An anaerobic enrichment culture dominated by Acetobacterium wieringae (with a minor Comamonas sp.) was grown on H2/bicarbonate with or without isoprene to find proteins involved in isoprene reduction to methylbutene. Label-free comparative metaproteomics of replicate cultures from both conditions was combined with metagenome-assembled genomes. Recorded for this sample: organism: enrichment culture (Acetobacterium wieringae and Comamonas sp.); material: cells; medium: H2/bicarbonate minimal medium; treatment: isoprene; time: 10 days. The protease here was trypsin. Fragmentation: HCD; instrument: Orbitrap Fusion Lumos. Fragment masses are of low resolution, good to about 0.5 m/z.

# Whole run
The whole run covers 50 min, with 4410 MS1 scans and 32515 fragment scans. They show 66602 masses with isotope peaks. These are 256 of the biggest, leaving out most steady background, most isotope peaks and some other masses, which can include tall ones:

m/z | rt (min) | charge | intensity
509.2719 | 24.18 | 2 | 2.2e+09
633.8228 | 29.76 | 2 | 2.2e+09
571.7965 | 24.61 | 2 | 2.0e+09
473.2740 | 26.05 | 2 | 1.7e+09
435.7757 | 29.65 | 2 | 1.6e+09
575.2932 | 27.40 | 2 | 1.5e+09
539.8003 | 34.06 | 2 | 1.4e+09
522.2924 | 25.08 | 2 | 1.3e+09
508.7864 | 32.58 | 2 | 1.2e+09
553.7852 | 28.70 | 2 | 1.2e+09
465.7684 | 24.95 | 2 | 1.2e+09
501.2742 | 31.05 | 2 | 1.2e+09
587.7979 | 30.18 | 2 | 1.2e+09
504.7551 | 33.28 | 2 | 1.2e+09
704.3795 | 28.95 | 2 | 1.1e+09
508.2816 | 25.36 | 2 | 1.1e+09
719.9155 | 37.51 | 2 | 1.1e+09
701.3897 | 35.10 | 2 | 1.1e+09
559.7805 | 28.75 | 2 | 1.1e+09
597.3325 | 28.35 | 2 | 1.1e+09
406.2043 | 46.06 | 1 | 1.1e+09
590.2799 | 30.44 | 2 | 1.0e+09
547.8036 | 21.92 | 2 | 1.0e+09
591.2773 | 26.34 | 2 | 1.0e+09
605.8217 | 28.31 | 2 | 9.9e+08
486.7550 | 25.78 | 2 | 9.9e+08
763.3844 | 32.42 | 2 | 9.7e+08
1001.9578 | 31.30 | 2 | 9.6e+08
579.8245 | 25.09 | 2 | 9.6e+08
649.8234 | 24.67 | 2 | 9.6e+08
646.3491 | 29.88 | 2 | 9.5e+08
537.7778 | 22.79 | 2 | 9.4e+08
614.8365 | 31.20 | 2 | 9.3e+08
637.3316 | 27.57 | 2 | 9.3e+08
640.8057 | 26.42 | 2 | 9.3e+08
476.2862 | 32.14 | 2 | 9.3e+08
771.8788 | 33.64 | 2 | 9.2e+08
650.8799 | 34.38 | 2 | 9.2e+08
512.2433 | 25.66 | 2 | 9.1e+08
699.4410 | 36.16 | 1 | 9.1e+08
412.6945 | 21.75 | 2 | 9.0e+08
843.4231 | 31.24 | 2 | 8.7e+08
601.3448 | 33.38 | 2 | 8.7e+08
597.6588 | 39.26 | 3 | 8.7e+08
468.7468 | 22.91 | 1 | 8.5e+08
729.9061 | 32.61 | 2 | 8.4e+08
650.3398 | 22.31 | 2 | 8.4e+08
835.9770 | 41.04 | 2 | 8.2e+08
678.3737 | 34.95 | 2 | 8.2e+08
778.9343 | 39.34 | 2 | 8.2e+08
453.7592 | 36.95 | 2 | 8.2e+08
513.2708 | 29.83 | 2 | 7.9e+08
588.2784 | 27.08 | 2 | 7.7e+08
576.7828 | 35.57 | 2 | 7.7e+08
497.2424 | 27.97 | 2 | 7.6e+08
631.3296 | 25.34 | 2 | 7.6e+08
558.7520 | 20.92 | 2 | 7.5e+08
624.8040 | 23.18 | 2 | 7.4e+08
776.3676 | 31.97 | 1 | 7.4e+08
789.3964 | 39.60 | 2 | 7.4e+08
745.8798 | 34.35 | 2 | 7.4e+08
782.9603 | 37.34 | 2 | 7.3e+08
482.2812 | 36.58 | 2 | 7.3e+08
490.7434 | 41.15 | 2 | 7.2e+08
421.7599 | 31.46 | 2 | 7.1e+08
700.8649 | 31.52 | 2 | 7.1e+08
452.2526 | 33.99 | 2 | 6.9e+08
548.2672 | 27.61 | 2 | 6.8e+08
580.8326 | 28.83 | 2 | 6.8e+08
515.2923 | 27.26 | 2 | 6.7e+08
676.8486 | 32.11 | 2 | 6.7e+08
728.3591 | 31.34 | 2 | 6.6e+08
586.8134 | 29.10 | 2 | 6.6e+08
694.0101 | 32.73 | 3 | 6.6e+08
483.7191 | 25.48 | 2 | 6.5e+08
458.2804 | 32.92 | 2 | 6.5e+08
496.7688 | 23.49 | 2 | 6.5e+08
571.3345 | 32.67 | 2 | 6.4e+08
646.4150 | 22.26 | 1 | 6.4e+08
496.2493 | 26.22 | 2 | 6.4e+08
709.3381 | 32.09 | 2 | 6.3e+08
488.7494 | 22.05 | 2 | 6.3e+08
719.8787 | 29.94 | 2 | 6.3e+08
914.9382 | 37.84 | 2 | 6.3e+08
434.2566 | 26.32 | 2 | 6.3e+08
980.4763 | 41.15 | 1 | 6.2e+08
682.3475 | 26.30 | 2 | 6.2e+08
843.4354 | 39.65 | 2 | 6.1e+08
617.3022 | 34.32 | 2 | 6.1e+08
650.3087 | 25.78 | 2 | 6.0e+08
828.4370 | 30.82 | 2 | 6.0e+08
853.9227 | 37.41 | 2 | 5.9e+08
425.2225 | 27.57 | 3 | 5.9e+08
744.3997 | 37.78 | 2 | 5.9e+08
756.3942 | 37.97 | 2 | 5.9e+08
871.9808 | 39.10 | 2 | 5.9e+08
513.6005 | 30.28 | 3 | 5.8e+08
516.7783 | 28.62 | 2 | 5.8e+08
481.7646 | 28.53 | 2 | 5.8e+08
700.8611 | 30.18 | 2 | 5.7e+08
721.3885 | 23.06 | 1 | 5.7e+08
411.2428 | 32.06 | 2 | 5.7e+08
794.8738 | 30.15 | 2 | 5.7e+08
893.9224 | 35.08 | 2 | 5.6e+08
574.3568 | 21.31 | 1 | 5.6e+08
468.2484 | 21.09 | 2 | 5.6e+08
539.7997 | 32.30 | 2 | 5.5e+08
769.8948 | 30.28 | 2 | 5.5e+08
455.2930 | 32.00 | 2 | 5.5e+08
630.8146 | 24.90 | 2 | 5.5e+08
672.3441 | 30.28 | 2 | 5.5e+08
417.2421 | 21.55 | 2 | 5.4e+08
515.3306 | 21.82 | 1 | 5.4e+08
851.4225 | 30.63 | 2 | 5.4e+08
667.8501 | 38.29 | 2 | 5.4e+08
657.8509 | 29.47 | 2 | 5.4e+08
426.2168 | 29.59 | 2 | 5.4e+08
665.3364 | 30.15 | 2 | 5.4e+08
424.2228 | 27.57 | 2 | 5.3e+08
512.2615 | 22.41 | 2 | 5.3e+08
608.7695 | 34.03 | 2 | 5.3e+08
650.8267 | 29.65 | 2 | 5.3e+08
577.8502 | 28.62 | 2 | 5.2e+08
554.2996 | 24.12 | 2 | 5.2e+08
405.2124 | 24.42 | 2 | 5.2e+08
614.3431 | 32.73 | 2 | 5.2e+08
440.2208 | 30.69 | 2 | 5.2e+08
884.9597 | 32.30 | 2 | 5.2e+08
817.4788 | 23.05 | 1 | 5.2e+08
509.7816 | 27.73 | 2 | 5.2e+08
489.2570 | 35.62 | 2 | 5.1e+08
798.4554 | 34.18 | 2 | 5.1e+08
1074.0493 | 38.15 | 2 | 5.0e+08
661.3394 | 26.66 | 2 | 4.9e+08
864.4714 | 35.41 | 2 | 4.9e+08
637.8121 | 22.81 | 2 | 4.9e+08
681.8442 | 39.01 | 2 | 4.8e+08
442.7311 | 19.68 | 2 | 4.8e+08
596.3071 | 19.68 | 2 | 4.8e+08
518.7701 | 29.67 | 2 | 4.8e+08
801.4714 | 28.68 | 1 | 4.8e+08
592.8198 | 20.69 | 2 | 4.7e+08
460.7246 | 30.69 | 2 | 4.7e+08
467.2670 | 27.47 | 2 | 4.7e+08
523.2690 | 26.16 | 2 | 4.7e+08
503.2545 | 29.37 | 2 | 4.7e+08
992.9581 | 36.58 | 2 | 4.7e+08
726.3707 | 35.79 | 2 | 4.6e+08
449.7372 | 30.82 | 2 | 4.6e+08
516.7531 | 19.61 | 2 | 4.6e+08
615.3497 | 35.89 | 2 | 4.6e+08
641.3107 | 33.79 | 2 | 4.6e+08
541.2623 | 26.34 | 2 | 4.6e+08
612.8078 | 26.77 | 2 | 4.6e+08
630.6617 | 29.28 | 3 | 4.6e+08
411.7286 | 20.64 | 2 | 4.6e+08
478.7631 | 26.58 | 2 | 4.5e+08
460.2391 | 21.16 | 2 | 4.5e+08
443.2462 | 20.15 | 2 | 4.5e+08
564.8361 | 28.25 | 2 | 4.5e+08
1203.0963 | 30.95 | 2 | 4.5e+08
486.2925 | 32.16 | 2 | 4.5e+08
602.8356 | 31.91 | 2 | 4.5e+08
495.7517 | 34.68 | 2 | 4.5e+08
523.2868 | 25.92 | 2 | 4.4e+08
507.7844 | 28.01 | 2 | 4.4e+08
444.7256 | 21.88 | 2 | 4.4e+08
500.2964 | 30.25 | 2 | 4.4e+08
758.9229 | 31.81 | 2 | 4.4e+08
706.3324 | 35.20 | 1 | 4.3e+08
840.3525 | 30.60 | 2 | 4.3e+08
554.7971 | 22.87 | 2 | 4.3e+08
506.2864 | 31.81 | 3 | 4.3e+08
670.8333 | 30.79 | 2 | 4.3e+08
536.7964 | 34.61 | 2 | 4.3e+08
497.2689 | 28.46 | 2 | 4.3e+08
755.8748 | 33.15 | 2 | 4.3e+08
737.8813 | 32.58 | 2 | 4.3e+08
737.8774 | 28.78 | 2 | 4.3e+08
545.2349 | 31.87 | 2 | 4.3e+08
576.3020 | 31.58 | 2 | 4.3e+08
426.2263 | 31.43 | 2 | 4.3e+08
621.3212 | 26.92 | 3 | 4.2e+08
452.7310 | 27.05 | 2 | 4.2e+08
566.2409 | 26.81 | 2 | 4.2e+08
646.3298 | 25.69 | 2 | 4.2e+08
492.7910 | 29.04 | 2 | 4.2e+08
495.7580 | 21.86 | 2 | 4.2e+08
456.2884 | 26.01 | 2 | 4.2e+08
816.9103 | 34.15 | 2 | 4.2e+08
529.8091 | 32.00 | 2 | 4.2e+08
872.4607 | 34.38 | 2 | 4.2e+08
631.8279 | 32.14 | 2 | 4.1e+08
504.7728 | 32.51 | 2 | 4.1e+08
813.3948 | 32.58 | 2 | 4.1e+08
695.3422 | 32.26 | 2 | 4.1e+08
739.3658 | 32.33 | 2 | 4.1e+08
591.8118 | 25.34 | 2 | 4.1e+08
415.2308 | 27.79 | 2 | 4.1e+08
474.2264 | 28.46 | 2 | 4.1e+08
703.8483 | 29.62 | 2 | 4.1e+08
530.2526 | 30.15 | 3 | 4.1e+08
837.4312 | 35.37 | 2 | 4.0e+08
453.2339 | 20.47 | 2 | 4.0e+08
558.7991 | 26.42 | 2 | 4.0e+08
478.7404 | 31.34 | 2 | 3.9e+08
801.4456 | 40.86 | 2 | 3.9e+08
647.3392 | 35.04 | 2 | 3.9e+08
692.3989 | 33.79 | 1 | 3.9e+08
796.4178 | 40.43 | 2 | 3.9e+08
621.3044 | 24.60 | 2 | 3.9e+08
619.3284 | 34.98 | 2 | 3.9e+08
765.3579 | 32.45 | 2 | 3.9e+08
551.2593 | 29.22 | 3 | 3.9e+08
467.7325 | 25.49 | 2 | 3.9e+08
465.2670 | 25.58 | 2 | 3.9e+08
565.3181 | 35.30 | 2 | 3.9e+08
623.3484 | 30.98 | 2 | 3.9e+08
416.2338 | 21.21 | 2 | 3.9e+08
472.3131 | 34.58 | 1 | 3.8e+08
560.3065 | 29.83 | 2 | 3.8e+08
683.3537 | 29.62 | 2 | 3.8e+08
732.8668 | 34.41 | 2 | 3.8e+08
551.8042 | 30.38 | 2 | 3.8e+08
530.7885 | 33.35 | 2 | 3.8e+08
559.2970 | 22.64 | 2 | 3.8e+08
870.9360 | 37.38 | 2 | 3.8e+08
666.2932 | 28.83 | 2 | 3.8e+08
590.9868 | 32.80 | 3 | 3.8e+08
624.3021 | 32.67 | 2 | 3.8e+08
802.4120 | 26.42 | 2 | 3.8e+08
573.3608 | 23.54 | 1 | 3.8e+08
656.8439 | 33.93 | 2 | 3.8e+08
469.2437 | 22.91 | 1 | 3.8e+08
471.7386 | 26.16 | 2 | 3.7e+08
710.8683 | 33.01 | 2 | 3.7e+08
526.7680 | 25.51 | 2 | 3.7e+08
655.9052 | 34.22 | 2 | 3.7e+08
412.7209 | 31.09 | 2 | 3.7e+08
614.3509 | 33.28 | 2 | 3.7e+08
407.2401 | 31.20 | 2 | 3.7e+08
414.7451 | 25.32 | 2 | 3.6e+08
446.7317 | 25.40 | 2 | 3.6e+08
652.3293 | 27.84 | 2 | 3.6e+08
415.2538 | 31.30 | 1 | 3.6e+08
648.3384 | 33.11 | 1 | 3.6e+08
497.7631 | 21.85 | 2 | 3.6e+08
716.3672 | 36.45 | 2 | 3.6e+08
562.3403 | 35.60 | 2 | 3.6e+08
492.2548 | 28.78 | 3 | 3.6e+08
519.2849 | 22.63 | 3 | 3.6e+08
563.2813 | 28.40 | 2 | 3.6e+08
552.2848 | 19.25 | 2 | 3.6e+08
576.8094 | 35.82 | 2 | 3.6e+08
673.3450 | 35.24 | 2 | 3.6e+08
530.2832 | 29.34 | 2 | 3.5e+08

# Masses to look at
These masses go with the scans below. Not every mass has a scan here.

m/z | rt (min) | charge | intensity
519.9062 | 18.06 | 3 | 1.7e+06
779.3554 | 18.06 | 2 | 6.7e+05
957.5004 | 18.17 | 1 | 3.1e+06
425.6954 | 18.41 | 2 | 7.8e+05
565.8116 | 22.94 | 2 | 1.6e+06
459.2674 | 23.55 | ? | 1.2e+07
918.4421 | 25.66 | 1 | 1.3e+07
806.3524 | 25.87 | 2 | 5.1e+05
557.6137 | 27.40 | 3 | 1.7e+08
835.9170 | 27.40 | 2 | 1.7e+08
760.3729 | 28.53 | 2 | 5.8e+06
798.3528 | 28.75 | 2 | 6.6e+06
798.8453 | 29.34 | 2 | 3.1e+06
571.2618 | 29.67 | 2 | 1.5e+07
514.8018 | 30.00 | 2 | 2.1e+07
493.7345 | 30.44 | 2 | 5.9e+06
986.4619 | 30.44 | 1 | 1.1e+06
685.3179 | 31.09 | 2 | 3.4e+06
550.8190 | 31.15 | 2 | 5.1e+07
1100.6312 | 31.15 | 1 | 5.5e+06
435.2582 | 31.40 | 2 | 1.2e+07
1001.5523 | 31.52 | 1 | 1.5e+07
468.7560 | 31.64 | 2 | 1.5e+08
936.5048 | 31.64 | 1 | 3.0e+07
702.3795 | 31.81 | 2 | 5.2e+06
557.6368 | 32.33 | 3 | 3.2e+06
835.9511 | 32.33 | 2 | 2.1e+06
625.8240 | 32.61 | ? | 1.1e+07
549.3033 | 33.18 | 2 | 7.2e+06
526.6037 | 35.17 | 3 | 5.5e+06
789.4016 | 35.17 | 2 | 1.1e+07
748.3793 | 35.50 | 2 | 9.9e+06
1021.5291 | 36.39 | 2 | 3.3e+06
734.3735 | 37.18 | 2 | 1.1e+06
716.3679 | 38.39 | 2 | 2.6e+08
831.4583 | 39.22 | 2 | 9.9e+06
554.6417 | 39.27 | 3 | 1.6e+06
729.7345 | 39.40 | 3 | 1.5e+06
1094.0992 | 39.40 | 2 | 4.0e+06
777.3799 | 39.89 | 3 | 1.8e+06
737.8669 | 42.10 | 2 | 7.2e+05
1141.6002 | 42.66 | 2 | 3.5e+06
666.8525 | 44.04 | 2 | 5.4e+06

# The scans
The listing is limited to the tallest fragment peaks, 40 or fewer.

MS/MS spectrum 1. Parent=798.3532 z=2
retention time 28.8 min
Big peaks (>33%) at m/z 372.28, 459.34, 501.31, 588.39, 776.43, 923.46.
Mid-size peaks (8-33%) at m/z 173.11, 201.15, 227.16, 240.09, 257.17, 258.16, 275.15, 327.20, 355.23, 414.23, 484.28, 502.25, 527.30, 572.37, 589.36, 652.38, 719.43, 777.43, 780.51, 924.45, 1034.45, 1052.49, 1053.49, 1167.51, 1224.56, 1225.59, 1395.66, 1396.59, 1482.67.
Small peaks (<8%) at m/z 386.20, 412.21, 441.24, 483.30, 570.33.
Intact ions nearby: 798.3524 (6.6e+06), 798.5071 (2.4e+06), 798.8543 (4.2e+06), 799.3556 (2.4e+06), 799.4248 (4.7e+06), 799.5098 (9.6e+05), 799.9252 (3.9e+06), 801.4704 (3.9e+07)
Possible peptides:
1) LSGNGDEFGMSPEQK: confident
Annotated peaks:
ion	m/z
a2	173.11
b2	201.15
b3-H2O	240.09
y2-H2O	257.17
b3	258.16
y2	275.15
b4-NH3	355.23
b4	372.28
y3-H2O	386.20
b5-NH3	412.21
y4-H2O	483.30
y4-NH3	484.28
y4	501.31
y4 isotope	502.25
b6-NH3	527.30
y5-H2O	570.33
y5	588.39
y5 isotope	589.36
y6	719.43
y7	776.43
y7 isotope	777.43
y8	923.46
y8 isotope	924.45
y9-H2O	1034.45
y9	1052.49
y9 isotope	1053.49
y10	1167.51
y11	1224.56
y11 isotope	1225.59
y13	1395.66
y13 isotope	1396.59
y14	1482.67

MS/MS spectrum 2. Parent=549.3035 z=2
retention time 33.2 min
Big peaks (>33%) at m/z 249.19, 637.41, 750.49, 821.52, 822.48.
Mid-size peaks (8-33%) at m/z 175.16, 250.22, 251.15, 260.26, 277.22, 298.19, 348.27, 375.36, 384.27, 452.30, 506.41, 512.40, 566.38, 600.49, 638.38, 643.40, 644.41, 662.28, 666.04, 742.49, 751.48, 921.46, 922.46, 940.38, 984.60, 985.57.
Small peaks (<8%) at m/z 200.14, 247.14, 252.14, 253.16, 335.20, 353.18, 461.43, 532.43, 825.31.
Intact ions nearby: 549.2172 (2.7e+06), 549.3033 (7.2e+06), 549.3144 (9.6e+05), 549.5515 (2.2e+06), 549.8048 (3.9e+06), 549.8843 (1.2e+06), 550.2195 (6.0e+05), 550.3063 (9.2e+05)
Possible peptides:
1) LYALANSFAK: confident
Annotated peaks:
ion	m/z
y2-H2O	200.14
a2	249.19
b2	277.22
b3	348.27
y4	452.30
b4	461.43
b5	532.43
y5	566.38
y6	637.41
y6 isotope	638.38
y7	750.49
y7 isotope	751.48
y8	821.52
y8 isotope	822.48
y9	984.60
y9 isotope	985.57

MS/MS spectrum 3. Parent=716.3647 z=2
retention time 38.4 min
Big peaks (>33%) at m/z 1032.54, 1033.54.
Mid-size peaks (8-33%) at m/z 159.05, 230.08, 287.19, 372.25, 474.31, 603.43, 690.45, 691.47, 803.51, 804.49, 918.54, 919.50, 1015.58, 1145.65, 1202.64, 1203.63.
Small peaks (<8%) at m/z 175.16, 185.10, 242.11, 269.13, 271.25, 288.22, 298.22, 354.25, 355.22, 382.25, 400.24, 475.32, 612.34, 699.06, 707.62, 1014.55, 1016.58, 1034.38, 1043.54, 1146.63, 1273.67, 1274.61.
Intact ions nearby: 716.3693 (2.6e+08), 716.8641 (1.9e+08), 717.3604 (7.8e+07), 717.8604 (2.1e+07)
Possible peptides:
1) TGAGINDLSEWIR: confident
Annotated peaks:
ion	m/z
y1	175.16
b3	230.08
b4-H2O	269.13
y2-NH3	271.25
b4	287.19
y2	288.22
a5	372.25
b5-H2O	382.25
b5	400.24
y3	474.31
y3 isotope	475.32
y4	603.43
b7-NH3	612.34
y5	690.45
y5 isotope	691.47
prec-H2O++	707.62
y6	803.51
y6 isotope	804.49
y7	918.54
y7 isotope	919.50
y8-H2O	1014.55
y8-NH3	1015.58
y8-NH3 isotope	1016.58
y8	1032.54
y8 isotope	1033.54
y9	1145.65
y9 isotope	1146.63
y10	1202.64
y10 isotope	1203.63
y11	1273.67
y11 isotope	1274.61

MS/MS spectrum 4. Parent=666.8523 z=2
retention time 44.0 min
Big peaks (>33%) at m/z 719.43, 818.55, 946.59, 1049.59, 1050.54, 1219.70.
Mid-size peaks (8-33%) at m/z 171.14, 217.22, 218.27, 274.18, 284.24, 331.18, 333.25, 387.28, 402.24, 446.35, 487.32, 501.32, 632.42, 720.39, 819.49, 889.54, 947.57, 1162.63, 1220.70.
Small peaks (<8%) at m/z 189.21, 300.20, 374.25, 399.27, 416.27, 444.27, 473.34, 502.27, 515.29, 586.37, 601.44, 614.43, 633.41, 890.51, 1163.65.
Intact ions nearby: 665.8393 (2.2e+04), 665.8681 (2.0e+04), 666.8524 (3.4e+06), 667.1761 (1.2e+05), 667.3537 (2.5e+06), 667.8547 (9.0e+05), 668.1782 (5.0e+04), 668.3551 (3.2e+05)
Possible peptides:
1) LGLCGAVSWLDAK: confident
Annotated peaks:
ion	m/z
b2	171.14
y2	218.27
b3	284.24
y3	333.25
b4	387.28
a5	416.27
b5	444.27
y4	446.35
a6	487.32
b6	515.29
a7	586.37
y12-H2O++	601.44
y5	632.42
y5 isotope	633.41
y6	719.43
y6 isotope	720.39
y7	818.55
y7 isotope	819.49
y8	889.54
y8 isotope	890.51
y9	946.59
y9 isotope	947.57
y10	1049.59
y10 isotope	1050.54
y11	1162.63
y11 isotope	1163.65
y12	1219.70
y12 isotope	1220.70

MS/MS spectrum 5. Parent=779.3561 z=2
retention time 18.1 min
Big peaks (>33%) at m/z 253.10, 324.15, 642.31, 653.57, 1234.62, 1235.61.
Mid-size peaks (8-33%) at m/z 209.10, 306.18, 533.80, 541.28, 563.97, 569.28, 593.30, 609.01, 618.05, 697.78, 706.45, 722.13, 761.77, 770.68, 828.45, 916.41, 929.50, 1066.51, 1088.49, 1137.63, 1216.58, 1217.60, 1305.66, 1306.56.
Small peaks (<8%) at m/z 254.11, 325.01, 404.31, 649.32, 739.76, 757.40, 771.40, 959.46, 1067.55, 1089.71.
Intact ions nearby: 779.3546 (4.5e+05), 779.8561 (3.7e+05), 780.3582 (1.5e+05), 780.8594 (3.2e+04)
Possible peptides:
1) DHAPAHTADTHQEK: confident
Annotated peaks:
ion	m/z
b2	253.10
b3-H2O	306.18
b3	324.15
y3	404.31
y9++	533.80
y4	541.28
y10++	569.28
y11-H2O++	609.01
y11++	618.05
y5	642.31
y12++	653.57
b13++	706.45
y13++	722.13
y6	757.40
prec-H2O++	770.68
y7	828.45
b9	916.41
y8	929.50
y9	1066.51
y9 isotope	1067.55
y10	1137.63
y11-H2O	1216.58
y11	1234.62
y11 isotope	1235.61
y12	1305.66
y12 isotope	1306.56

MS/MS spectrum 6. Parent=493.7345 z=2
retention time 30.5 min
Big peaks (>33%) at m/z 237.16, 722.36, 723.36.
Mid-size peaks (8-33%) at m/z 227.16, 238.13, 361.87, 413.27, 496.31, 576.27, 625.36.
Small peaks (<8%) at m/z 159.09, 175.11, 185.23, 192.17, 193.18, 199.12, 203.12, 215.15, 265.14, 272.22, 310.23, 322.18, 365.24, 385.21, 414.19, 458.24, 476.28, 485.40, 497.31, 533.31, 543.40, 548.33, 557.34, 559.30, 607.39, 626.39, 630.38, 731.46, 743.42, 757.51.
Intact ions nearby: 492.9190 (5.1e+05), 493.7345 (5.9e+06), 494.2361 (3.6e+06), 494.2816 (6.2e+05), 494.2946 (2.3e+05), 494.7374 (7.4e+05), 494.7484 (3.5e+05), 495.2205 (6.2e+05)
Possible peptides:
1) TYPEWYK: probable
Annotated peaks:
ion	m/z
immonium W	159.09
a2	237.16
b2	265.14
y2	310.23
y5++	361.87
y3	496.31
y3 isotope	497.31
y4-H2O	607.39
y4	625.36
y4 isotope	626.39
y5	722.36
y5 isotope	723.36

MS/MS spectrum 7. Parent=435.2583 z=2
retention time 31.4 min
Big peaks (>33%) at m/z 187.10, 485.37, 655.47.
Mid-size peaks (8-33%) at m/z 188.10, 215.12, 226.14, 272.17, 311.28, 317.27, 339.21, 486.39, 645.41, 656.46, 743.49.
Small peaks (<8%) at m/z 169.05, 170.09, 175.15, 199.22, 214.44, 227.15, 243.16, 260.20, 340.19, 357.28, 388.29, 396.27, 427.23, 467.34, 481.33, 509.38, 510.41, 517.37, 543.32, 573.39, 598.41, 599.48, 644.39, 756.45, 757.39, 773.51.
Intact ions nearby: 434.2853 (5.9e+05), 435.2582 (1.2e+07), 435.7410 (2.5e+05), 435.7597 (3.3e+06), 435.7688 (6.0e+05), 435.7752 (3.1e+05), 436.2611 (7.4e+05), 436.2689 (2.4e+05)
Possible peptides:
1) DVGIPAGLK: confident
Annotated peaks:
ion	m/z
a2	187.10
b2	215.12
y2	260.20
b3	272.17
y3	317.27
a4	357.28
y4	388.29
y5-H2O	467.34
y5	485.37
y5 isotope	486.39
y6	598.41
y7	655.47
y7 isotope	656.46

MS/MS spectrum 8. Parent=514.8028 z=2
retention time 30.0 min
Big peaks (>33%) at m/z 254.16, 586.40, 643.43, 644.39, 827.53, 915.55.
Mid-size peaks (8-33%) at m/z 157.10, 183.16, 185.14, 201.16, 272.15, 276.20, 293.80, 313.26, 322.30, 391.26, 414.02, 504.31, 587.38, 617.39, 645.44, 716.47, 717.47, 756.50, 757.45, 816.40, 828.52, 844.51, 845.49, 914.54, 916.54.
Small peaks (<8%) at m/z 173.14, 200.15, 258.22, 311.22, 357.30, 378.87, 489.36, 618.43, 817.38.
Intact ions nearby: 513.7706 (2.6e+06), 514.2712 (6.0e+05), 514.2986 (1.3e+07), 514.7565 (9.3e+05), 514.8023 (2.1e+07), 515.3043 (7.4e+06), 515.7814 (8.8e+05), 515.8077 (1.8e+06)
Possible peptides:
1) IAQVLIDEK: confident
Annotated peaks:
ion	m/z
a2	157.10
b2	185.14
y2-H2O	258.22
y2	276.20
b3	313.26
y3	391.26
y4	504.31
y5	617.39
y5 isotope	618.43
y6	716.47
y6 isotope	717.47
y7-NH3	827.53
y7-NH3 isotope	828.52
y7	844.51
y7 isotope	845.49
y8	915.55
y8 isotope	916.54

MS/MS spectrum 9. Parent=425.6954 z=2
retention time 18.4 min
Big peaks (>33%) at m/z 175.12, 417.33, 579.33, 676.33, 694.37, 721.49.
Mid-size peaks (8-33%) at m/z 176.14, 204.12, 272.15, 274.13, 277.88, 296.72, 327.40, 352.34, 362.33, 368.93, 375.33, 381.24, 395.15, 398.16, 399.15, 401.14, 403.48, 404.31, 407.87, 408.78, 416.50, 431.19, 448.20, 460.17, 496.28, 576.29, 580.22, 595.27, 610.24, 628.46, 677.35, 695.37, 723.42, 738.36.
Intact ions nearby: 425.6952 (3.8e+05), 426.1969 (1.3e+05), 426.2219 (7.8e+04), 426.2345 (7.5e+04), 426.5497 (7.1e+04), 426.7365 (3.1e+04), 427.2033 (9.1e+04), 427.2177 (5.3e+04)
Possible peptides:
1) RDMGTDR: confident
Annotated peaks:
ion	m/z
y1	175.12
b2	272.15
y4-NH3	431.19
y4	448.20
b4	460.17
y5	579.33
y5 isotope	580.22
b6	676.33
b6 isotope	677.35
y6	694.37
y6 isotope	695.37

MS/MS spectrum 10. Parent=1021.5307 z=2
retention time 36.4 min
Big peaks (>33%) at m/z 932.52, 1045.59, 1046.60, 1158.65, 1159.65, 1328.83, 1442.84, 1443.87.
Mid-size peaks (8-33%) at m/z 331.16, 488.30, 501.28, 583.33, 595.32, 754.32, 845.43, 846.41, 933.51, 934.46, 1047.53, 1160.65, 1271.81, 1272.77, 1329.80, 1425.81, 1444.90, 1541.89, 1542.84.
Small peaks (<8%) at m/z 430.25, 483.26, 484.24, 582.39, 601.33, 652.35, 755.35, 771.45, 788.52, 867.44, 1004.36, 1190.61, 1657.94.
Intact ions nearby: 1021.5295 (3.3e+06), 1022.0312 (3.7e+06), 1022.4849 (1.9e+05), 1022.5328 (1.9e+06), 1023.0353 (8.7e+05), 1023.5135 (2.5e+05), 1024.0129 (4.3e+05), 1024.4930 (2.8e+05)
Possible peptides:
1) GITNDVNGIILSGNADEIAR: confident
Annotated peaks:
ion	m/z
b5-H2O	483.26
y4	488.30
b5	501.28
b6-H2O	582.39
b6-NH3	583.33
b8-NH3	754.32
y7	788.52
y8	845.43
y8 isotope	846.41
b9-NH3	867.44
y9	932.52
y9 isotope	933.51
y10	1045.59
y10 isotope	1046.60
y11	1158.65
y11 isotope	1159.65
y12	1271.81
y12 isotope	1272.77
y13	1328.83
y13 isotope	1329.80
y14-NH3	1425.81
y14	1442.84
y14 isotope	1443.87
y15	1541.89
y15 isotope	1542.84

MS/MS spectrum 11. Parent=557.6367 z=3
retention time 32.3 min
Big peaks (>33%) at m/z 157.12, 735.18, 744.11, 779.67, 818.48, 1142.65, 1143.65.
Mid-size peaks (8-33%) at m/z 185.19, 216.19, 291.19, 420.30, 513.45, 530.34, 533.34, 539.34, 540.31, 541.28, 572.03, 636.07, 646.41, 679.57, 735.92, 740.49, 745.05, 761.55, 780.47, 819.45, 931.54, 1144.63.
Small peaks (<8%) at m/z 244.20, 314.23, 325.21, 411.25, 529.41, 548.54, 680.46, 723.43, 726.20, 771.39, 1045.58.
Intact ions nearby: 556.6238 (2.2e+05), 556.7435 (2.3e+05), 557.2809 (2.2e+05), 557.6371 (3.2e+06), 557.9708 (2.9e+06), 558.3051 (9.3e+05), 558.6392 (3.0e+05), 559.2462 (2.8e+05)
Possible peptides:
1) LAESKPNIGDLIESGK: confident
Annotated peaks:
ion	m/z
a2	157.12
b2	185.19
y3	291.19
b3	314.23
y4	420.30
b10++	513.45
b5	529.41
y5	533.34
y11++	572.03
y12++	636.07
y6	646.41
y13++	679.57
b7-NH3	723.43
b7	740.49
y14++	744.11
y7	761.55
y15++	779.67
y8	818.48
y8 isotope	819.45
y9	931.54
y10	1045.58
y11	1142.65
y11 isotope	1143.65

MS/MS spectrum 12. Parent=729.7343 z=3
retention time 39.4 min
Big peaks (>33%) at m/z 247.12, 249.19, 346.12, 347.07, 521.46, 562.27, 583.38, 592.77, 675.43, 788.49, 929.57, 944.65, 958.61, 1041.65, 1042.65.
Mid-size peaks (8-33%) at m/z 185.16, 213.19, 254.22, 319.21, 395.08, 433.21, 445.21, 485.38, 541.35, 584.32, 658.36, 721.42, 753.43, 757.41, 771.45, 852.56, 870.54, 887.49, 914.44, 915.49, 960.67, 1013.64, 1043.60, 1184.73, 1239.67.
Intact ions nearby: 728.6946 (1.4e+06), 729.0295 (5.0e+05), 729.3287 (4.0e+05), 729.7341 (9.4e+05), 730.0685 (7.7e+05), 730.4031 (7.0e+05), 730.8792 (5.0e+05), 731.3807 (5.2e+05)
Possible peptides:
1) VIVDQDTVLYPGVILEGQTK: confident
Annotated peaks:
ion	m/z
a2	185.16
b2	213.19
y7++	395.08
y4	433.21
y10++	521.46
y5	562.27
y6-NH3	658.36
y6	675.43
b7-H2O	753.43
b14++	757.41
b7	771.45
y7	788.49
b8-H2O	852.56
b8	870.54
y8	887.49
y9	944.65
y10	1041.65
y10 isotope	1042.65

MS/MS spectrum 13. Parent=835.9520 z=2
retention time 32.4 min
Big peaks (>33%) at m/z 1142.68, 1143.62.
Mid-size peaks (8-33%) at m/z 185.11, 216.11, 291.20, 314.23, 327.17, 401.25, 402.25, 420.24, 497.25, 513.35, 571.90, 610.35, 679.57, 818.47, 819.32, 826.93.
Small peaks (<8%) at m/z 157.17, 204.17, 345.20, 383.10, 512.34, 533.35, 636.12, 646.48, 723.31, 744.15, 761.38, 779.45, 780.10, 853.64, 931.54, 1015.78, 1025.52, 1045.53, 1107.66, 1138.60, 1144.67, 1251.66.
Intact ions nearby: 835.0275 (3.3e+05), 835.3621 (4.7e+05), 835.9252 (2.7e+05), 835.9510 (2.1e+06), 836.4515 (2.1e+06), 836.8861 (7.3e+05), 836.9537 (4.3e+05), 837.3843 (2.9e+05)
The same neutral mass as scan 11, in a different charge state and at about the same time. The peaks in common include scan 11's y9, y10, y11, y11++, y12++, y13++, y14++ and y15++.
Possible peptides:
1) LAESKPNIGDLIESGK: confident
Annotated peaks:
ion	m/z
a2	157.17
b2	185.11
y2	204.17
y3	291.20
b3	314.23
b4-H2O	383.10
b4	401.25
y4	420.24
b5-NH3	512.34
b10++	513.35
y5	533.35
y11++	571.90
y12++	636.12
y6	646.48
y13++	679.57
b7-NH3	723.31
y14++	744.15
y7	761.38
y15++	779.45
y8	818.47
y8 isotope	819.32
prec-H2O++	826.93
b8	853.64
y9	931.54
b10	1025.52
y10	1045.53
b11	1138.60
y11	1142.68
y11 isotope	1143.62
b12	1251.66

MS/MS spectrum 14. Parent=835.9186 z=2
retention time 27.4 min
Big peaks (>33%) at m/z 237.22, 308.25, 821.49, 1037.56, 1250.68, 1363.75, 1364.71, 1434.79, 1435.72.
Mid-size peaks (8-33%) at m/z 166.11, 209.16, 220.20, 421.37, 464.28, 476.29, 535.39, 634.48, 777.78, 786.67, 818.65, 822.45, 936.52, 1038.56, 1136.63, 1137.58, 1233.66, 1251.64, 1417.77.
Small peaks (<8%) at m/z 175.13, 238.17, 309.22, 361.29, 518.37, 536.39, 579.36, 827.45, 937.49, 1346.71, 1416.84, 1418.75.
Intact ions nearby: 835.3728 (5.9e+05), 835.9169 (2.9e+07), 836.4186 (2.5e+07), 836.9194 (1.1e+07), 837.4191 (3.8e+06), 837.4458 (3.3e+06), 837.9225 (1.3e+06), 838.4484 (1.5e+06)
Possible peptides:
1) VHALNVTDNQSSVMR: confident
Annotated peaks:
ion	m/z
y1	175.13
a2	209.16
b2-NH3	220.20
b2	237.22
b3	308.25
b4	421.37
b5-NH3	518.37
b5	535.39
b5 isotope	536.39
y5	579.36
b6	634.48
y14++	786.67
y7	821.49
y7 isotope	822.45
y8	936.52
y8 isotope	937.49
y9	1037.56
y9 isotope	1038.56
y10	1136.63
y10 isotope	1137.58
y11-NH3	1233.66
y11	1250.68
y11 isotope	1251.64
y12-NH3	1346.71
y12	1363.75
y12 isotope	1364.71
y13-H2O	1416.84
y13-NH3	1417.77
y13-NH3 isotope	1418.75
y13	1434.79
y13 isotope	1435.72

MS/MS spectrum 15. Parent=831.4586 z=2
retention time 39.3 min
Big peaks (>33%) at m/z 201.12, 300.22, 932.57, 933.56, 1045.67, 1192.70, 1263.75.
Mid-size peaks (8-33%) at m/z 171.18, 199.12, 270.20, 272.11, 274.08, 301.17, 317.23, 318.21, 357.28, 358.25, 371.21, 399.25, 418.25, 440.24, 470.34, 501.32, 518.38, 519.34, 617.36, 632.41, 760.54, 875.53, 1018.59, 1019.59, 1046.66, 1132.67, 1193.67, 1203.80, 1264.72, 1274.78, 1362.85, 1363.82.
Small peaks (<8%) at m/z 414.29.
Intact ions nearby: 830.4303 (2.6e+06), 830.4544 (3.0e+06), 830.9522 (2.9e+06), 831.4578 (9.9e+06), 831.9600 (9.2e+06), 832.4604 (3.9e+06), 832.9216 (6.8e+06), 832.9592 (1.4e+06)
Possible peptides:
1) AEVVAFLGDQLTTAVK: confident
Annotated peaks:
ion	m/z
b2	201.12
a3	272.11
b3	300.22
y3	317.23
a4	371.21
b4	399.25
y4	418.25
b5	470.34
y5-H2O	501.32
y5	519.34
b6	617.36
y6	632.41
y7	760.54
y8	875.53
y9	932.57
y9 isotope	933.56
y10	1045.67
y10 isotope	1046.66
y11	1192.70
y11 isotope	1193.67
y12	1263.75
y12 isotope	1264.72
y13	1362.85
y13 isotope	1363.82

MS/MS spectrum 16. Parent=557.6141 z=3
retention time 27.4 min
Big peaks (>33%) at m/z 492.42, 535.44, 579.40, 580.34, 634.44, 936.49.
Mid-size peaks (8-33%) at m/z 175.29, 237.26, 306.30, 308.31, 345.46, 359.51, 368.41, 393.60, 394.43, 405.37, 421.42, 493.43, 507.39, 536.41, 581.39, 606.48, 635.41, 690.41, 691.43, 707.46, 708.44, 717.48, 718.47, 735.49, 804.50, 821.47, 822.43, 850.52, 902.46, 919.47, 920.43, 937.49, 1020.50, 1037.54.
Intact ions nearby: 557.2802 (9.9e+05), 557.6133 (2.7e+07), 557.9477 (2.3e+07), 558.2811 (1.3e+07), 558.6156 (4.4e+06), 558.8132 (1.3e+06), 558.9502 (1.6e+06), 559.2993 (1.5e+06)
The same neutral mass as scan 14, at another charge and at about the same time. Recurring here: that scan's b4, b5, b6, y1, y5, y7, y8 and y9.
Possible peptides:
1) VHALNVTDNQSSVMR: confident
Annotated peaks:
ion	m/z
y1	175.29
b2	237.26
y2	306.30
b3	308.31
b7-H2O++	359.51
b7++	368.41
y3	405.37
b4	421.42
y4	492.42
y4 isotope	493.43
a5	507.39
b5	535.44
b5 isotope	536.41
y5	579.40
y5 isotope	580.34
a6	606.48
b6	634.44
b6 isotope	635.41
y6-NH3	690.41
y6-NH3 isotope	691.43
y6	707.46
y6 isotope	708.44
b7-H2O	717.48
b7-H2O isotope	718.47
b7	735.49
y7-NH3	804.50
y7	821.47
y7 isotope	822.43
b8	850.52
y8-NH3	919.47
y8-NH3 isotope	920.43
y8	936.49
y8 isotope	937.49
y9	1037.54

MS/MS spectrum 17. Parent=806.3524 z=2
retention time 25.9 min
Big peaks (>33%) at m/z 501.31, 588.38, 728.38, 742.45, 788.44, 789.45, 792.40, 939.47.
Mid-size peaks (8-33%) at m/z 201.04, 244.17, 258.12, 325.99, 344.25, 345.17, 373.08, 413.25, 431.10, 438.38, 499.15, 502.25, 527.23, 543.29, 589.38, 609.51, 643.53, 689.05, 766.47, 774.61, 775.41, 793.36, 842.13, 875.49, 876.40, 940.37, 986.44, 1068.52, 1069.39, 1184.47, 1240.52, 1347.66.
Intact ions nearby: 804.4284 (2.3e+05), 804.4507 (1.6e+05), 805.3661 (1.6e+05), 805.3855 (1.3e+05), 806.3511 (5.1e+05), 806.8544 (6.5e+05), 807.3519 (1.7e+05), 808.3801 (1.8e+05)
Compared with scan 1, this peptide measures about 16.00 Da heavier. The peaks in common include scan 1's b2, b3, y4 and y5. Moved by the same mass: scan 1's y7 to 792.40, y8 to 939.47, y9 to 1068.52, y11 to 1240.52.
Possible peptides:
1) LSGNGDEFGM(ox)SPEQK: confident
Annotated peaks:
ion	m/z
b2	201.04
b3	258.12
a4	344.25
y4	501.31
y4 isotope	502.25
b6-NH3	527.23
y5	588.38
y5 isotope	589.38
y7	792.40
y7 isotope	793.36
y8	939.47
y8 isotope	940.37
y9	1068.52
y9 isotope	1069.39
y11	1240.52

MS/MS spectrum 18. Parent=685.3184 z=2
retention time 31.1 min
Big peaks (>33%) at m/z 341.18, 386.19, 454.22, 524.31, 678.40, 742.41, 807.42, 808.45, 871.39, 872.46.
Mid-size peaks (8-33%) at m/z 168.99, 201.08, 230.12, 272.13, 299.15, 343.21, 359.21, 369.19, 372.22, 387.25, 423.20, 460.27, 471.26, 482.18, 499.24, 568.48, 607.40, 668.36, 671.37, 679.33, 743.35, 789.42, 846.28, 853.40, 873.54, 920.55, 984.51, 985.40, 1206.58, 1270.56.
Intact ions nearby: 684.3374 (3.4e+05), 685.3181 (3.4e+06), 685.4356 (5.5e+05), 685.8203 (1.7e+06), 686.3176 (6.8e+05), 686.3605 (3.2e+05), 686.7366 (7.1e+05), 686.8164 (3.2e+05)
Possible peptides:
1) VGDNIEAFTM(ox)EK: confident
Annotated peaks:
ion	m/z
b3	272.13
b4-NH3	369.19
b4	386.19
y3	423.20
a5	471.26
b5-NH3	482.18
b5	499.24
y4	524.31
y10++	607.40
y5	671.37
y6	742.41
y6 isotope	743.35
b8	846.28
y7-H2O	853.40
y7	871.39
y7 isotope	872.46
y8	984.51
y8 isotope	985.40
b11-NH3	1206.58
y11	1270.56

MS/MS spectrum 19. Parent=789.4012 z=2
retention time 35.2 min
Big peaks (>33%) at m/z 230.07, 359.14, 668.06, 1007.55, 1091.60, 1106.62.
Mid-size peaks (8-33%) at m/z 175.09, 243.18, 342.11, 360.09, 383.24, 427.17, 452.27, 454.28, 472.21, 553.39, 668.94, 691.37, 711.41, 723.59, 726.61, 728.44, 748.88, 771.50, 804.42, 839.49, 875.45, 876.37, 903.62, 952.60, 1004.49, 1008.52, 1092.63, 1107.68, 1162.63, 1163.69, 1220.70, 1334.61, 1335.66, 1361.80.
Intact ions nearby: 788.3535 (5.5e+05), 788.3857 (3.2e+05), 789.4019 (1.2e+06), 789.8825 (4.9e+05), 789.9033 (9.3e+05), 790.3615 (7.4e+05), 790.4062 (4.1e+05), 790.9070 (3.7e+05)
Possible peptides:
1) NDEIVGYSFVHLGK: probable
Annotated peaks:
ion	m/z
b2	230.07
b3-NH3	342.11
b3	359.14
b3 isotope	360.09
y4	454.28
b4	472.21
y5	553.39
y13-H2O++	723.59
y9	1007.55
y9 isotope	1008.52
y10	1106.62
y10 isotope	1107.68

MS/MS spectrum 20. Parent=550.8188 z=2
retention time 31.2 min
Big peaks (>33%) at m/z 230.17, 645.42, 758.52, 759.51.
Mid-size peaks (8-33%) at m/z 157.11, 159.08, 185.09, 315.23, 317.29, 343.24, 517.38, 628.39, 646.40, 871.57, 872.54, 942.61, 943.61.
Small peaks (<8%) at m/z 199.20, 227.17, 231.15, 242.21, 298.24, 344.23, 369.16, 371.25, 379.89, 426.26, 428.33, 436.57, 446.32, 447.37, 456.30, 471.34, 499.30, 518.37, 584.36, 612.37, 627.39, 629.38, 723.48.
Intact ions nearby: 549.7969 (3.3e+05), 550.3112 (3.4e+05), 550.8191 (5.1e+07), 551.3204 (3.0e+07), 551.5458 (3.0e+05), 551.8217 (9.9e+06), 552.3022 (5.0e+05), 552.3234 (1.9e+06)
Possible peptides:
1) SAAILQAEGLK: confident
Annotated peaks:
ion	m/z
b2	159.08
b3	230.17
y2-H2O	242.21
a4	315.23
y3	317.29
b4	343.24
y7++	379.89
y8++	436.57
y4	446.32
y4 isotope	447.37
b5	456.30
y5-H2O	499.30
y5	517.38
y5 isotope	518.37
b6	584.36
y6-NH3	628.39
y6-NH3 isotope	629.38
y6	645.42
y6 isotope	646.40
y7	758.52
y7 isotope	759.51
y8	871.57
y8 isotope	872.54
y9	942.61
y9 isotope	943.61

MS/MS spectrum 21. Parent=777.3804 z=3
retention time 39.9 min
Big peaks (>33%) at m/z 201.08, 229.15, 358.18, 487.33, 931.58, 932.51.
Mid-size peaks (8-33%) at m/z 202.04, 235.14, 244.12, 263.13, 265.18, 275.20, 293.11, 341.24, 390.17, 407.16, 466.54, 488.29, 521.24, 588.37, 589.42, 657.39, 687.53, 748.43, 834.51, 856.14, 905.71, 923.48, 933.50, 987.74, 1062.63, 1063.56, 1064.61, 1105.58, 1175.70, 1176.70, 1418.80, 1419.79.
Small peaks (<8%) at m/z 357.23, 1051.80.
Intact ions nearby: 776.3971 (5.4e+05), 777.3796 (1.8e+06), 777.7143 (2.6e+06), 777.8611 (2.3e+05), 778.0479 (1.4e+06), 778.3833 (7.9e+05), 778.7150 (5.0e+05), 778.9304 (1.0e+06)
Possible peptides:
1) DLEYVEYDQLMPFVTPDKK: confident
Annotated peaks:
ion	m/z
a2	201.08
b2	229.15
y4++	244.12
y2	275.20
b3	358.18
y3	390.17
y8++	466.54
y4	487.33
y4 isotope	488.29
b4	521.24
y5	588.37
y5 isotope	589.42
y6	687.53
y7	834.51
y14++	856.14
y15++	905.71
y8	931.58
y8 isotope	932.51
y17++	1051.80
y9	1062.63
y9 isotope	1063.56
y10	1175.70
y10 isotope	1176.70
y12	1418.80
y12 isotope	1419.79

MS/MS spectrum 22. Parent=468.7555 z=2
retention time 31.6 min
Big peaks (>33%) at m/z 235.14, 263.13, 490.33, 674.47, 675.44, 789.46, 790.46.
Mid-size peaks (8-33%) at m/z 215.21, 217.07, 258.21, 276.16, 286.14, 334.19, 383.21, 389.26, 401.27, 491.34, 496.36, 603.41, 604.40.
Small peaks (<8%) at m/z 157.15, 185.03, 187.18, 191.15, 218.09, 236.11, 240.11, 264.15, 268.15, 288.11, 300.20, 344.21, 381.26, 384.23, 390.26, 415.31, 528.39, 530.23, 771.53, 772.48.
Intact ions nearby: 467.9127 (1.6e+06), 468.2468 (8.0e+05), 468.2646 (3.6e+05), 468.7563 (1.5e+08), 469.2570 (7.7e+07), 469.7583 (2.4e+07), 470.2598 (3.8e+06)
Possible peptides:
1) FDAITLEK: confident
Annotated peaks:
ion	m/z
a2	235.14
y2-H2O	258.21
b2	263.13
y2	276.16
b3	334.19
y3	389.26
y3 isotope	390.26
y4	490.33
y4 isotope	491.34
b5-H2O	530.23
y5	603.41
y5 isotope	604.40
y6	674.47
y6 isotope	675.44
y7-H2O	771.53
y7	789.46

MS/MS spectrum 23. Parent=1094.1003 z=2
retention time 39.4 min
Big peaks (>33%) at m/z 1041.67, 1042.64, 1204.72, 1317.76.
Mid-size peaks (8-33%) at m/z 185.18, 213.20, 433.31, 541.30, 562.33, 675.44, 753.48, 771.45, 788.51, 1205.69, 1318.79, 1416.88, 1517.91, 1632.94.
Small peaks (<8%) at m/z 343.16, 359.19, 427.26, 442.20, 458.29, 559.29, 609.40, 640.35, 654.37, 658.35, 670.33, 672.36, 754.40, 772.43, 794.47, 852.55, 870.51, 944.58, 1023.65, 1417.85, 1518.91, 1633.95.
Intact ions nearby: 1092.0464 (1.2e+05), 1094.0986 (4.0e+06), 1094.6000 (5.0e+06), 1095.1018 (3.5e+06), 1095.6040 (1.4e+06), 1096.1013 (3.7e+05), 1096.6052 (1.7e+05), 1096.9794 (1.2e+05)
Same neutral mass as scan 12, in a different charge state and at about the same time. The peaks in common include scan 12's b2, b7, y4, y5, y6, y7, y9 and y10.
Possible peptides:
1) VIVDQDTVLYPGVILEGQTK: confident
Annotated peaks:
ion	m/z
a2	185.18
b2	213.20
y3-NH3	359.19
b4	427.26
y4	433.31
y5	562.33
y6-NH3	658.35
b6	670.33
y6	675.44
b7-H2O	753.48
b7	771.45
b7 isotope	772.43
y7	788.51
b8-H2O	852.55
y9	944.58
y10-H2O	1023.65
y10	1041.67
y10 isotope	1042.64
y11	1204.72
y11 isotope	1205.69
y12	1317.76
y12 isotope	1318.79
y13	1416.88
y13 isotope	1417.85
y14	1517.91
y14 isotope	1518.91
y15	1632.94
y15 isotope	1633.95

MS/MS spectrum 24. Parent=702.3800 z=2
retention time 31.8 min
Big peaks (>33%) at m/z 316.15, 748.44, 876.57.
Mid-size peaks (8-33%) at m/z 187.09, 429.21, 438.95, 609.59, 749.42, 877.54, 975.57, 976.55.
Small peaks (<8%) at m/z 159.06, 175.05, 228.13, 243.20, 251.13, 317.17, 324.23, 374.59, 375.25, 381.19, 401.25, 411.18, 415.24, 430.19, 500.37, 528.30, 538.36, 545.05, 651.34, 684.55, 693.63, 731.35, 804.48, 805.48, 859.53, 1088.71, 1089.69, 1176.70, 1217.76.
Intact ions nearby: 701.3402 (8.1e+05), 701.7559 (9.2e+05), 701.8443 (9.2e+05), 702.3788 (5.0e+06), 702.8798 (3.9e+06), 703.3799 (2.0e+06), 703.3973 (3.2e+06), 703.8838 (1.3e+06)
Possible peptides:
1) GEELVKPIYAER: confident
Annotated peaks:
ion	m/z
a2	159.06
y1	175.05
b2	187.09
b3	316.15
y3	375.25
a4	401.25
b4-H2O	411.18
b4	429.21
b4 isotope	430.19
y7++	438.95
a5	500.37
b5	528.30
y4	538.36
y9++	545.05
y10++	609.59
y5	651.34
prec-H2O++	693.63
y6-NH3	731.35
y6	748.44
y6 isotope	749.42
y7-NH3	859.53
y7	876.57
y7 isotope	877.54
y8	975.57
y8 isotope	976.55
y9	1088.71
y9 isotope	1089.69
y10	1217.76

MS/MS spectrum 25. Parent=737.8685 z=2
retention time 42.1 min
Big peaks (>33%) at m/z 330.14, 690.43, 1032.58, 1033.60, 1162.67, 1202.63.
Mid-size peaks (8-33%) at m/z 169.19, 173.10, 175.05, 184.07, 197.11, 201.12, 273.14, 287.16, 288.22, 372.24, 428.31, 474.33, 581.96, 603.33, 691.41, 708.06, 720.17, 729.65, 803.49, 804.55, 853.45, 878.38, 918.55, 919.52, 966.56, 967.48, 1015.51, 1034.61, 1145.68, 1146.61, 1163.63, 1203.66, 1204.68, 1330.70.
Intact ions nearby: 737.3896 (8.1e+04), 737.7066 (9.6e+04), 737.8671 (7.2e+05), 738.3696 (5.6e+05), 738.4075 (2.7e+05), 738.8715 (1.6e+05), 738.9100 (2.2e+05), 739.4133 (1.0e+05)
Relative to scan 3, the neutral mass is about 43.01 Da heavier. The peaks in common include scan 3's y3, y4, y5, y6, y7, y8, y9 and y10. Moved by the same mass: scan 3's b3 to 273.14, b4 to 330.14.
Possible peptides:
1) (carb)-TGAGINDLSEWIR: probable
Annotated peaks:
ion	m/z
y1	175.05
b2-H2O	184.07
b3	273.14
y2	288.22
b4	330.14
y3	474.33
y4	603.33
y5	690.43
y5 isotope	691.41
y6	803.49
y6 isotope	804.55
y7	918.55
y7 isotope	919.52
y8-NH3	1015.51
y8	1032.58
y8 isotope	1033.60
y9	1145.68
y10	1202.63
y10 isotope	1203.66
y12	1330.70

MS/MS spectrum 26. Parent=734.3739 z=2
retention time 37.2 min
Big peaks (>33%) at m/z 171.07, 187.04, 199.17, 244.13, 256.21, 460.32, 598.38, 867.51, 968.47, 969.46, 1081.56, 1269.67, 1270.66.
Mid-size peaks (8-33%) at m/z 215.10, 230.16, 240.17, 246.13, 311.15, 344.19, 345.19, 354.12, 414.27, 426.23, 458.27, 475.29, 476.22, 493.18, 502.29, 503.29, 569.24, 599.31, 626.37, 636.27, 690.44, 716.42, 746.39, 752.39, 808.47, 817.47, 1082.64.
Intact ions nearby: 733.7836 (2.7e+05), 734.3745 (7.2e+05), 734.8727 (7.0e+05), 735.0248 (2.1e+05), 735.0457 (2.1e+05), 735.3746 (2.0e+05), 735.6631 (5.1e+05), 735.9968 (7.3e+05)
Possible peptides:
1) VVGMLTDFETEVK: confident
Annotated peaks:
ion	m/z
a2	171.07
b2	199.17
y2	246.13
b3	256.21
y4-H2O	458.27
y11-H2O++	626.37
b7	716.42
y6	752.39
y7	867.51
y8	968.47
y8 isotope	969.46
y9	1081.56
y9 isotope	1082.64
y11	1269.67
y11 isotope	1270.66

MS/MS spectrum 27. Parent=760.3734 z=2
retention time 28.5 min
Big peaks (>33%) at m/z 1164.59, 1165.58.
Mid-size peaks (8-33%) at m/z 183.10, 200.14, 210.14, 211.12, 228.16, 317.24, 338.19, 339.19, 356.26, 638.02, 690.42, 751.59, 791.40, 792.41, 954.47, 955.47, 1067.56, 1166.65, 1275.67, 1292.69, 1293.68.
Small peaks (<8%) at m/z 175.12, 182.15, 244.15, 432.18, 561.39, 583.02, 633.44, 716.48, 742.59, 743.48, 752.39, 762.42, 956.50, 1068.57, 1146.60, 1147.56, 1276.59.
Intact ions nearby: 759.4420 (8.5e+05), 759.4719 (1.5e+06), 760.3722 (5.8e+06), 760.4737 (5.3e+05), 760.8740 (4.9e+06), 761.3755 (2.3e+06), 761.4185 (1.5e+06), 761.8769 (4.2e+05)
Possible peptides:
1) QVQPLYTEEDAAR: confident
Annotated peaks:
ion	m/z
y1	175.12
a2	200.14
b2-H2O	210.14
b2-NH3	211.12
b2	228.16
y3	317.24
b3-H2O	338.19
b3-NH3	339.19
b3	356.26
y4	432.18
y5	561.39
y10++	583.02
y11-H2O++	638.02
y6	690.42
prec-H2O++	751.59
y7	791.40
y7 isotope	792.41
y8	954.47
y8 isotope	955.47
y9	1067.56
y9 isotope	1068.57
y10-H2O	1146.60
y10	1164.59
y10 isotope	1165.58
y11-NH3	1275.67
y11-NH3 isotope	1276.59
y11	1292.69
y11 isotope	1293.68

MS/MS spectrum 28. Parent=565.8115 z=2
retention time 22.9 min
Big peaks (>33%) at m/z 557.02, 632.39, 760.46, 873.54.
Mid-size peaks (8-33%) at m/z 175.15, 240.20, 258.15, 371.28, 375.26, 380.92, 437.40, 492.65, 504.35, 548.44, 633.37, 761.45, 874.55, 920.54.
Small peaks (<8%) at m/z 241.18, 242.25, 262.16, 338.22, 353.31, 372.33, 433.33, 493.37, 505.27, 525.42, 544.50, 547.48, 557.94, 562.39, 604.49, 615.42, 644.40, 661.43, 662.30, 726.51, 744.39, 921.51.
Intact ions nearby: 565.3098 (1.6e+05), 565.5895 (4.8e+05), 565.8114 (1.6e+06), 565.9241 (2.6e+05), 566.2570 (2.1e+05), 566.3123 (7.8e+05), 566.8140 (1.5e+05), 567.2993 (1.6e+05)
Possible peptides:
1) EQIKQEISR: confident
Annotated peaks:
ion	m/z
y1	175.15
b2-H2O	240.20
b2	258.15
y2	262.16
b3-H2O	353.31
b3	371.28
y3	375.26
y6++	380.92
y7++	437.40
y4	504.35
y4 isotope	505.27
prec-H2O++	557.02
y5-NH3	615.42
y5	632.39
y5 isotope	633.37
y6	760.46
y6 isotope	761.45
y7	873.54
y7 isotope	874.55

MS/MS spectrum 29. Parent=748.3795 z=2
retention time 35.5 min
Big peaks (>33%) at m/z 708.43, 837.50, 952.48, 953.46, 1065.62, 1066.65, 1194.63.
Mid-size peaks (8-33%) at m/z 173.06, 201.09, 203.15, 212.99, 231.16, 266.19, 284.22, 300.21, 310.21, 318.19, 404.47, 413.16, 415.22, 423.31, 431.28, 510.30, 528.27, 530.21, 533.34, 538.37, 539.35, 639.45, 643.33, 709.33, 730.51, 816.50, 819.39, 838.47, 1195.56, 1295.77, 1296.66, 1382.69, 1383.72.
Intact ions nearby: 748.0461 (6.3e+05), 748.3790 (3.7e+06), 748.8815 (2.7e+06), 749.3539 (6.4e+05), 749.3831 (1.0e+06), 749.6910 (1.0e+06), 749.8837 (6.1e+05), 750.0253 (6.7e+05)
Possible peptides:
1) LSTELDEGLDLYK: confident
Annotated peaks:
ion	m/z
a2	173.06
b2	201.09
b3-H2O	284.22
y2	310.21
b4-H2O	413.16
y3	423.31
b4	431.28
y9++	533.34
y4	538.37
y4 isotope	539.35
y11-H2O++	639.45
y6	708.43
y6 isotope	709.33
y7-H2O	819.39
y7	837.50
y7 isotope	838.47
y8	952.48
y8 isotope	953.46
y9	1065.62
y9 isotope	1066.65
y10	1194.63
y10 isotope	1195.56
y11	1295.77
y11 isotope	1296.66
y12	1382.69
y12 isotope	1383.72

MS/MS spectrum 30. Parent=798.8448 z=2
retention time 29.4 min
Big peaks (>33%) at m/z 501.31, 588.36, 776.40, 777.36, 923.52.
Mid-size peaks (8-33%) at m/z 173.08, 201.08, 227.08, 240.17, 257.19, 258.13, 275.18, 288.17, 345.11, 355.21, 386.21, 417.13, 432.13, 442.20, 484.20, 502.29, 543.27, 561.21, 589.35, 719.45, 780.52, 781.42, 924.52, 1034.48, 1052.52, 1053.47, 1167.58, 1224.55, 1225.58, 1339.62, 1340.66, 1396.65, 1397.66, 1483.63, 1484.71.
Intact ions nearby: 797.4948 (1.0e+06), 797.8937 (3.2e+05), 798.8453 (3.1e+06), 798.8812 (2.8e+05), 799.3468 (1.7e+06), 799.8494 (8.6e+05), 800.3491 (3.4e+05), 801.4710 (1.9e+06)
Against scan 1, this peptide measures about 0.98 Da heavier. The peaks in common include scan 1's y4, y5, y6, y7, y8, y9, y10 and y11.
Possible peptides:
1) LSGN(deam)GDEFGMSPEQK: probable
Annotated peaks:
ion	m/z
a2	173.08
b2	201.08
b3-H2O	240.17
y2-H2O	257.19
b3	258.13
y2	275.18
b4-H2O	355.21
y3-H2O	386.21
y4-NH3	484.20
y4	501.31
y4 isotope	502.29
y5	588.36
y5 isotope	589.35
y6	719.45
y7	776.40
y7 isotope	777.36
y8	923.52
y8 isotope	924.52
y9-H2O	1034.48
y9	1052.52
y9 isotope	1053.47
y10	1167.58
y11	1224.55
y11 isotope	1225.58
y12	1339.62
y12 isotope	1340.66
y13	1396.65
y13 isotope	1397.66
y14	1483.63
y14 isotope	1484.71

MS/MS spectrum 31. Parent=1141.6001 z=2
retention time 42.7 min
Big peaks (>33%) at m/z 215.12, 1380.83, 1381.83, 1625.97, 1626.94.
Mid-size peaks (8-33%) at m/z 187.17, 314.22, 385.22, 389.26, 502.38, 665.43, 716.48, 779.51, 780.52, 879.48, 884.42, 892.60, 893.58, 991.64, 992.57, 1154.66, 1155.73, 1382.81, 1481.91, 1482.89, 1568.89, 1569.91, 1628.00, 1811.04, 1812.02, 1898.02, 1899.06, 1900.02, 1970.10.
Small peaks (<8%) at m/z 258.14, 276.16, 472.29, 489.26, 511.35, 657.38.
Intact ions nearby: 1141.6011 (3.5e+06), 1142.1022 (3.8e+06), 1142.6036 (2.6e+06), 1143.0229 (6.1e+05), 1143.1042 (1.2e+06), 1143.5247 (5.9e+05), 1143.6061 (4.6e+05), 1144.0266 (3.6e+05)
Possible peptides:
1) TIVASGQGSTPEYVLNYLLEK: confident
Annotated peaks:
ion	m/z
a2	187.17
b2	215.12
y2-H2O	258.14
y2	276.16
b3	314.22
b4	385.22
y3	389.26
b5	472.29
y4	502.38
b6-H2O	511.35
b7	657.38
y5	665.43
y6	779.51
y6 isotope	780.52
b10-H2O	884.42
y7	892.60
y7 isotope	893.58
y8	991.64
y9	1154.66
y9 isotope	1155.73
y11	1380.83
y11 isotope	1381.83
y12	1481.91
y12 isotope	1482.89
y13	1568.89
y13 isotope	1569.91
y14	1625.97
y14 isotope	1626.94
y16	1811.04
y16 isotope	1812.02
y17	1898.02
y17 isotope	1899.06

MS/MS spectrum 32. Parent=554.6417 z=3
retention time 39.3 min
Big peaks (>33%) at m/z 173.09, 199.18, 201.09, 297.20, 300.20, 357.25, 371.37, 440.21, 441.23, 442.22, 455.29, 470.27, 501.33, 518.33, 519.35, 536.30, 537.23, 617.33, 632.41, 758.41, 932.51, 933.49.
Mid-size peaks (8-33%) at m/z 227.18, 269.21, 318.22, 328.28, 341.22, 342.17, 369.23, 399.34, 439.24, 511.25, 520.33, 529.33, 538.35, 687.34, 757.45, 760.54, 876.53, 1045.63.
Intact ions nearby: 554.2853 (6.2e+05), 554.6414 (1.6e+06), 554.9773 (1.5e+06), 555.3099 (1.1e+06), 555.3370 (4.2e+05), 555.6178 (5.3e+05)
Same neutral mass as scan 15, at another charge and at about the same time. Recurring here: that scan's b4, b5, b6, y5, y6, y7, y9 and y10.
Possible peptides:
1) AEVVAFLGDQLTTAVK: confident
Annotated peaks:
ion	m/z
a2	173.09
b2	201.09
b3	300.20
b4	399.34
b5	470.27
y5	519.35
y5 isotope	520.33
b6	617.33
y6	632.41
b15++	758.41
y7	760.54
y9	932.51
y9 isotope	933.49
y10	1045.63

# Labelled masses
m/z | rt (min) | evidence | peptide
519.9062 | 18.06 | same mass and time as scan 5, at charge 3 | DHAPAHTADTHQEK
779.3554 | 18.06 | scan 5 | DHAPAHTADTHQEK
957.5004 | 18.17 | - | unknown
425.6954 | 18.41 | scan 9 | RDMGTDR
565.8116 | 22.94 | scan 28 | EQIKQEISR
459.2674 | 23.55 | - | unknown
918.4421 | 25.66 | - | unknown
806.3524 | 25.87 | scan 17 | LSGNGDEFGM(ox)SPEQK
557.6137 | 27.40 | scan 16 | VHALNVTDNQSSVMR
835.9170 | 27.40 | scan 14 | VHALNVTDNQSSVMR
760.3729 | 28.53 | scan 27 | QVQPLYTEEDAAR
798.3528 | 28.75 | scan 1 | LSGNGDEFGMSPEQK
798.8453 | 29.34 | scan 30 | LSGN(deam)GDEFGMSPEQK
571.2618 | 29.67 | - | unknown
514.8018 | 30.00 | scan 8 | IAQVLIDEK
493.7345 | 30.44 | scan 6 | TYPEWYK
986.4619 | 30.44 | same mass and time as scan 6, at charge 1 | TYPEWYK
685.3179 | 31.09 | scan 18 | VGDNIEAFTM(ox)EK
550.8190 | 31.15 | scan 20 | SAAILQAEGLK
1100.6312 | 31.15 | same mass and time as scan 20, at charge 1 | SAAILQAEGLK
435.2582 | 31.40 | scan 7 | DVGIPAGLK
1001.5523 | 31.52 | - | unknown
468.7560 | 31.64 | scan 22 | FDAITLEK
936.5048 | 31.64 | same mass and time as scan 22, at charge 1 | FDAITLEK
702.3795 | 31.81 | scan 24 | GEELVKPIYAER
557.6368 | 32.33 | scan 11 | LAESKPNIGDLIESGK
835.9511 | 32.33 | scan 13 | LAESKPNIGDLIESGK
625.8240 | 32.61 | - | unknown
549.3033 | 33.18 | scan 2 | LYALANSFAK
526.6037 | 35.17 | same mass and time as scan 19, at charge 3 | NDEIVGYSFVHLGK
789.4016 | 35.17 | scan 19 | NDEIVGYSFVHLGK
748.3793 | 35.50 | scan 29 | LSTELDEGLDLYK
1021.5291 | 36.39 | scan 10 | GITNDVNGIILSGNADEIAR
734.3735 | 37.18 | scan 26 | VVGMLTDFETEVK
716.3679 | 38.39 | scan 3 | TGAGINDLSEWIR
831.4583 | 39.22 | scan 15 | AEVVAFLGDQLTTAVK
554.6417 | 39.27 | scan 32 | AEVVAFLGDQLTTAVK
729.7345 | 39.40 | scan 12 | VIVDQDTVLYPGVILEGQTK
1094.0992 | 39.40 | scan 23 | VIVDQDTVLYPGVILEGQTK
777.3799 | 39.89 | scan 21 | DLEYVEYDQLMPFVTPDKK
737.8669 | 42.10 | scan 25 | (carb)-TGAGINDLSEWIR
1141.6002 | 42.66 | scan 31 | TIVASGQGSTPEYVLNYLLEK
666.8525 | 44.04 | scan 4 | LGLCGAVSWLDAK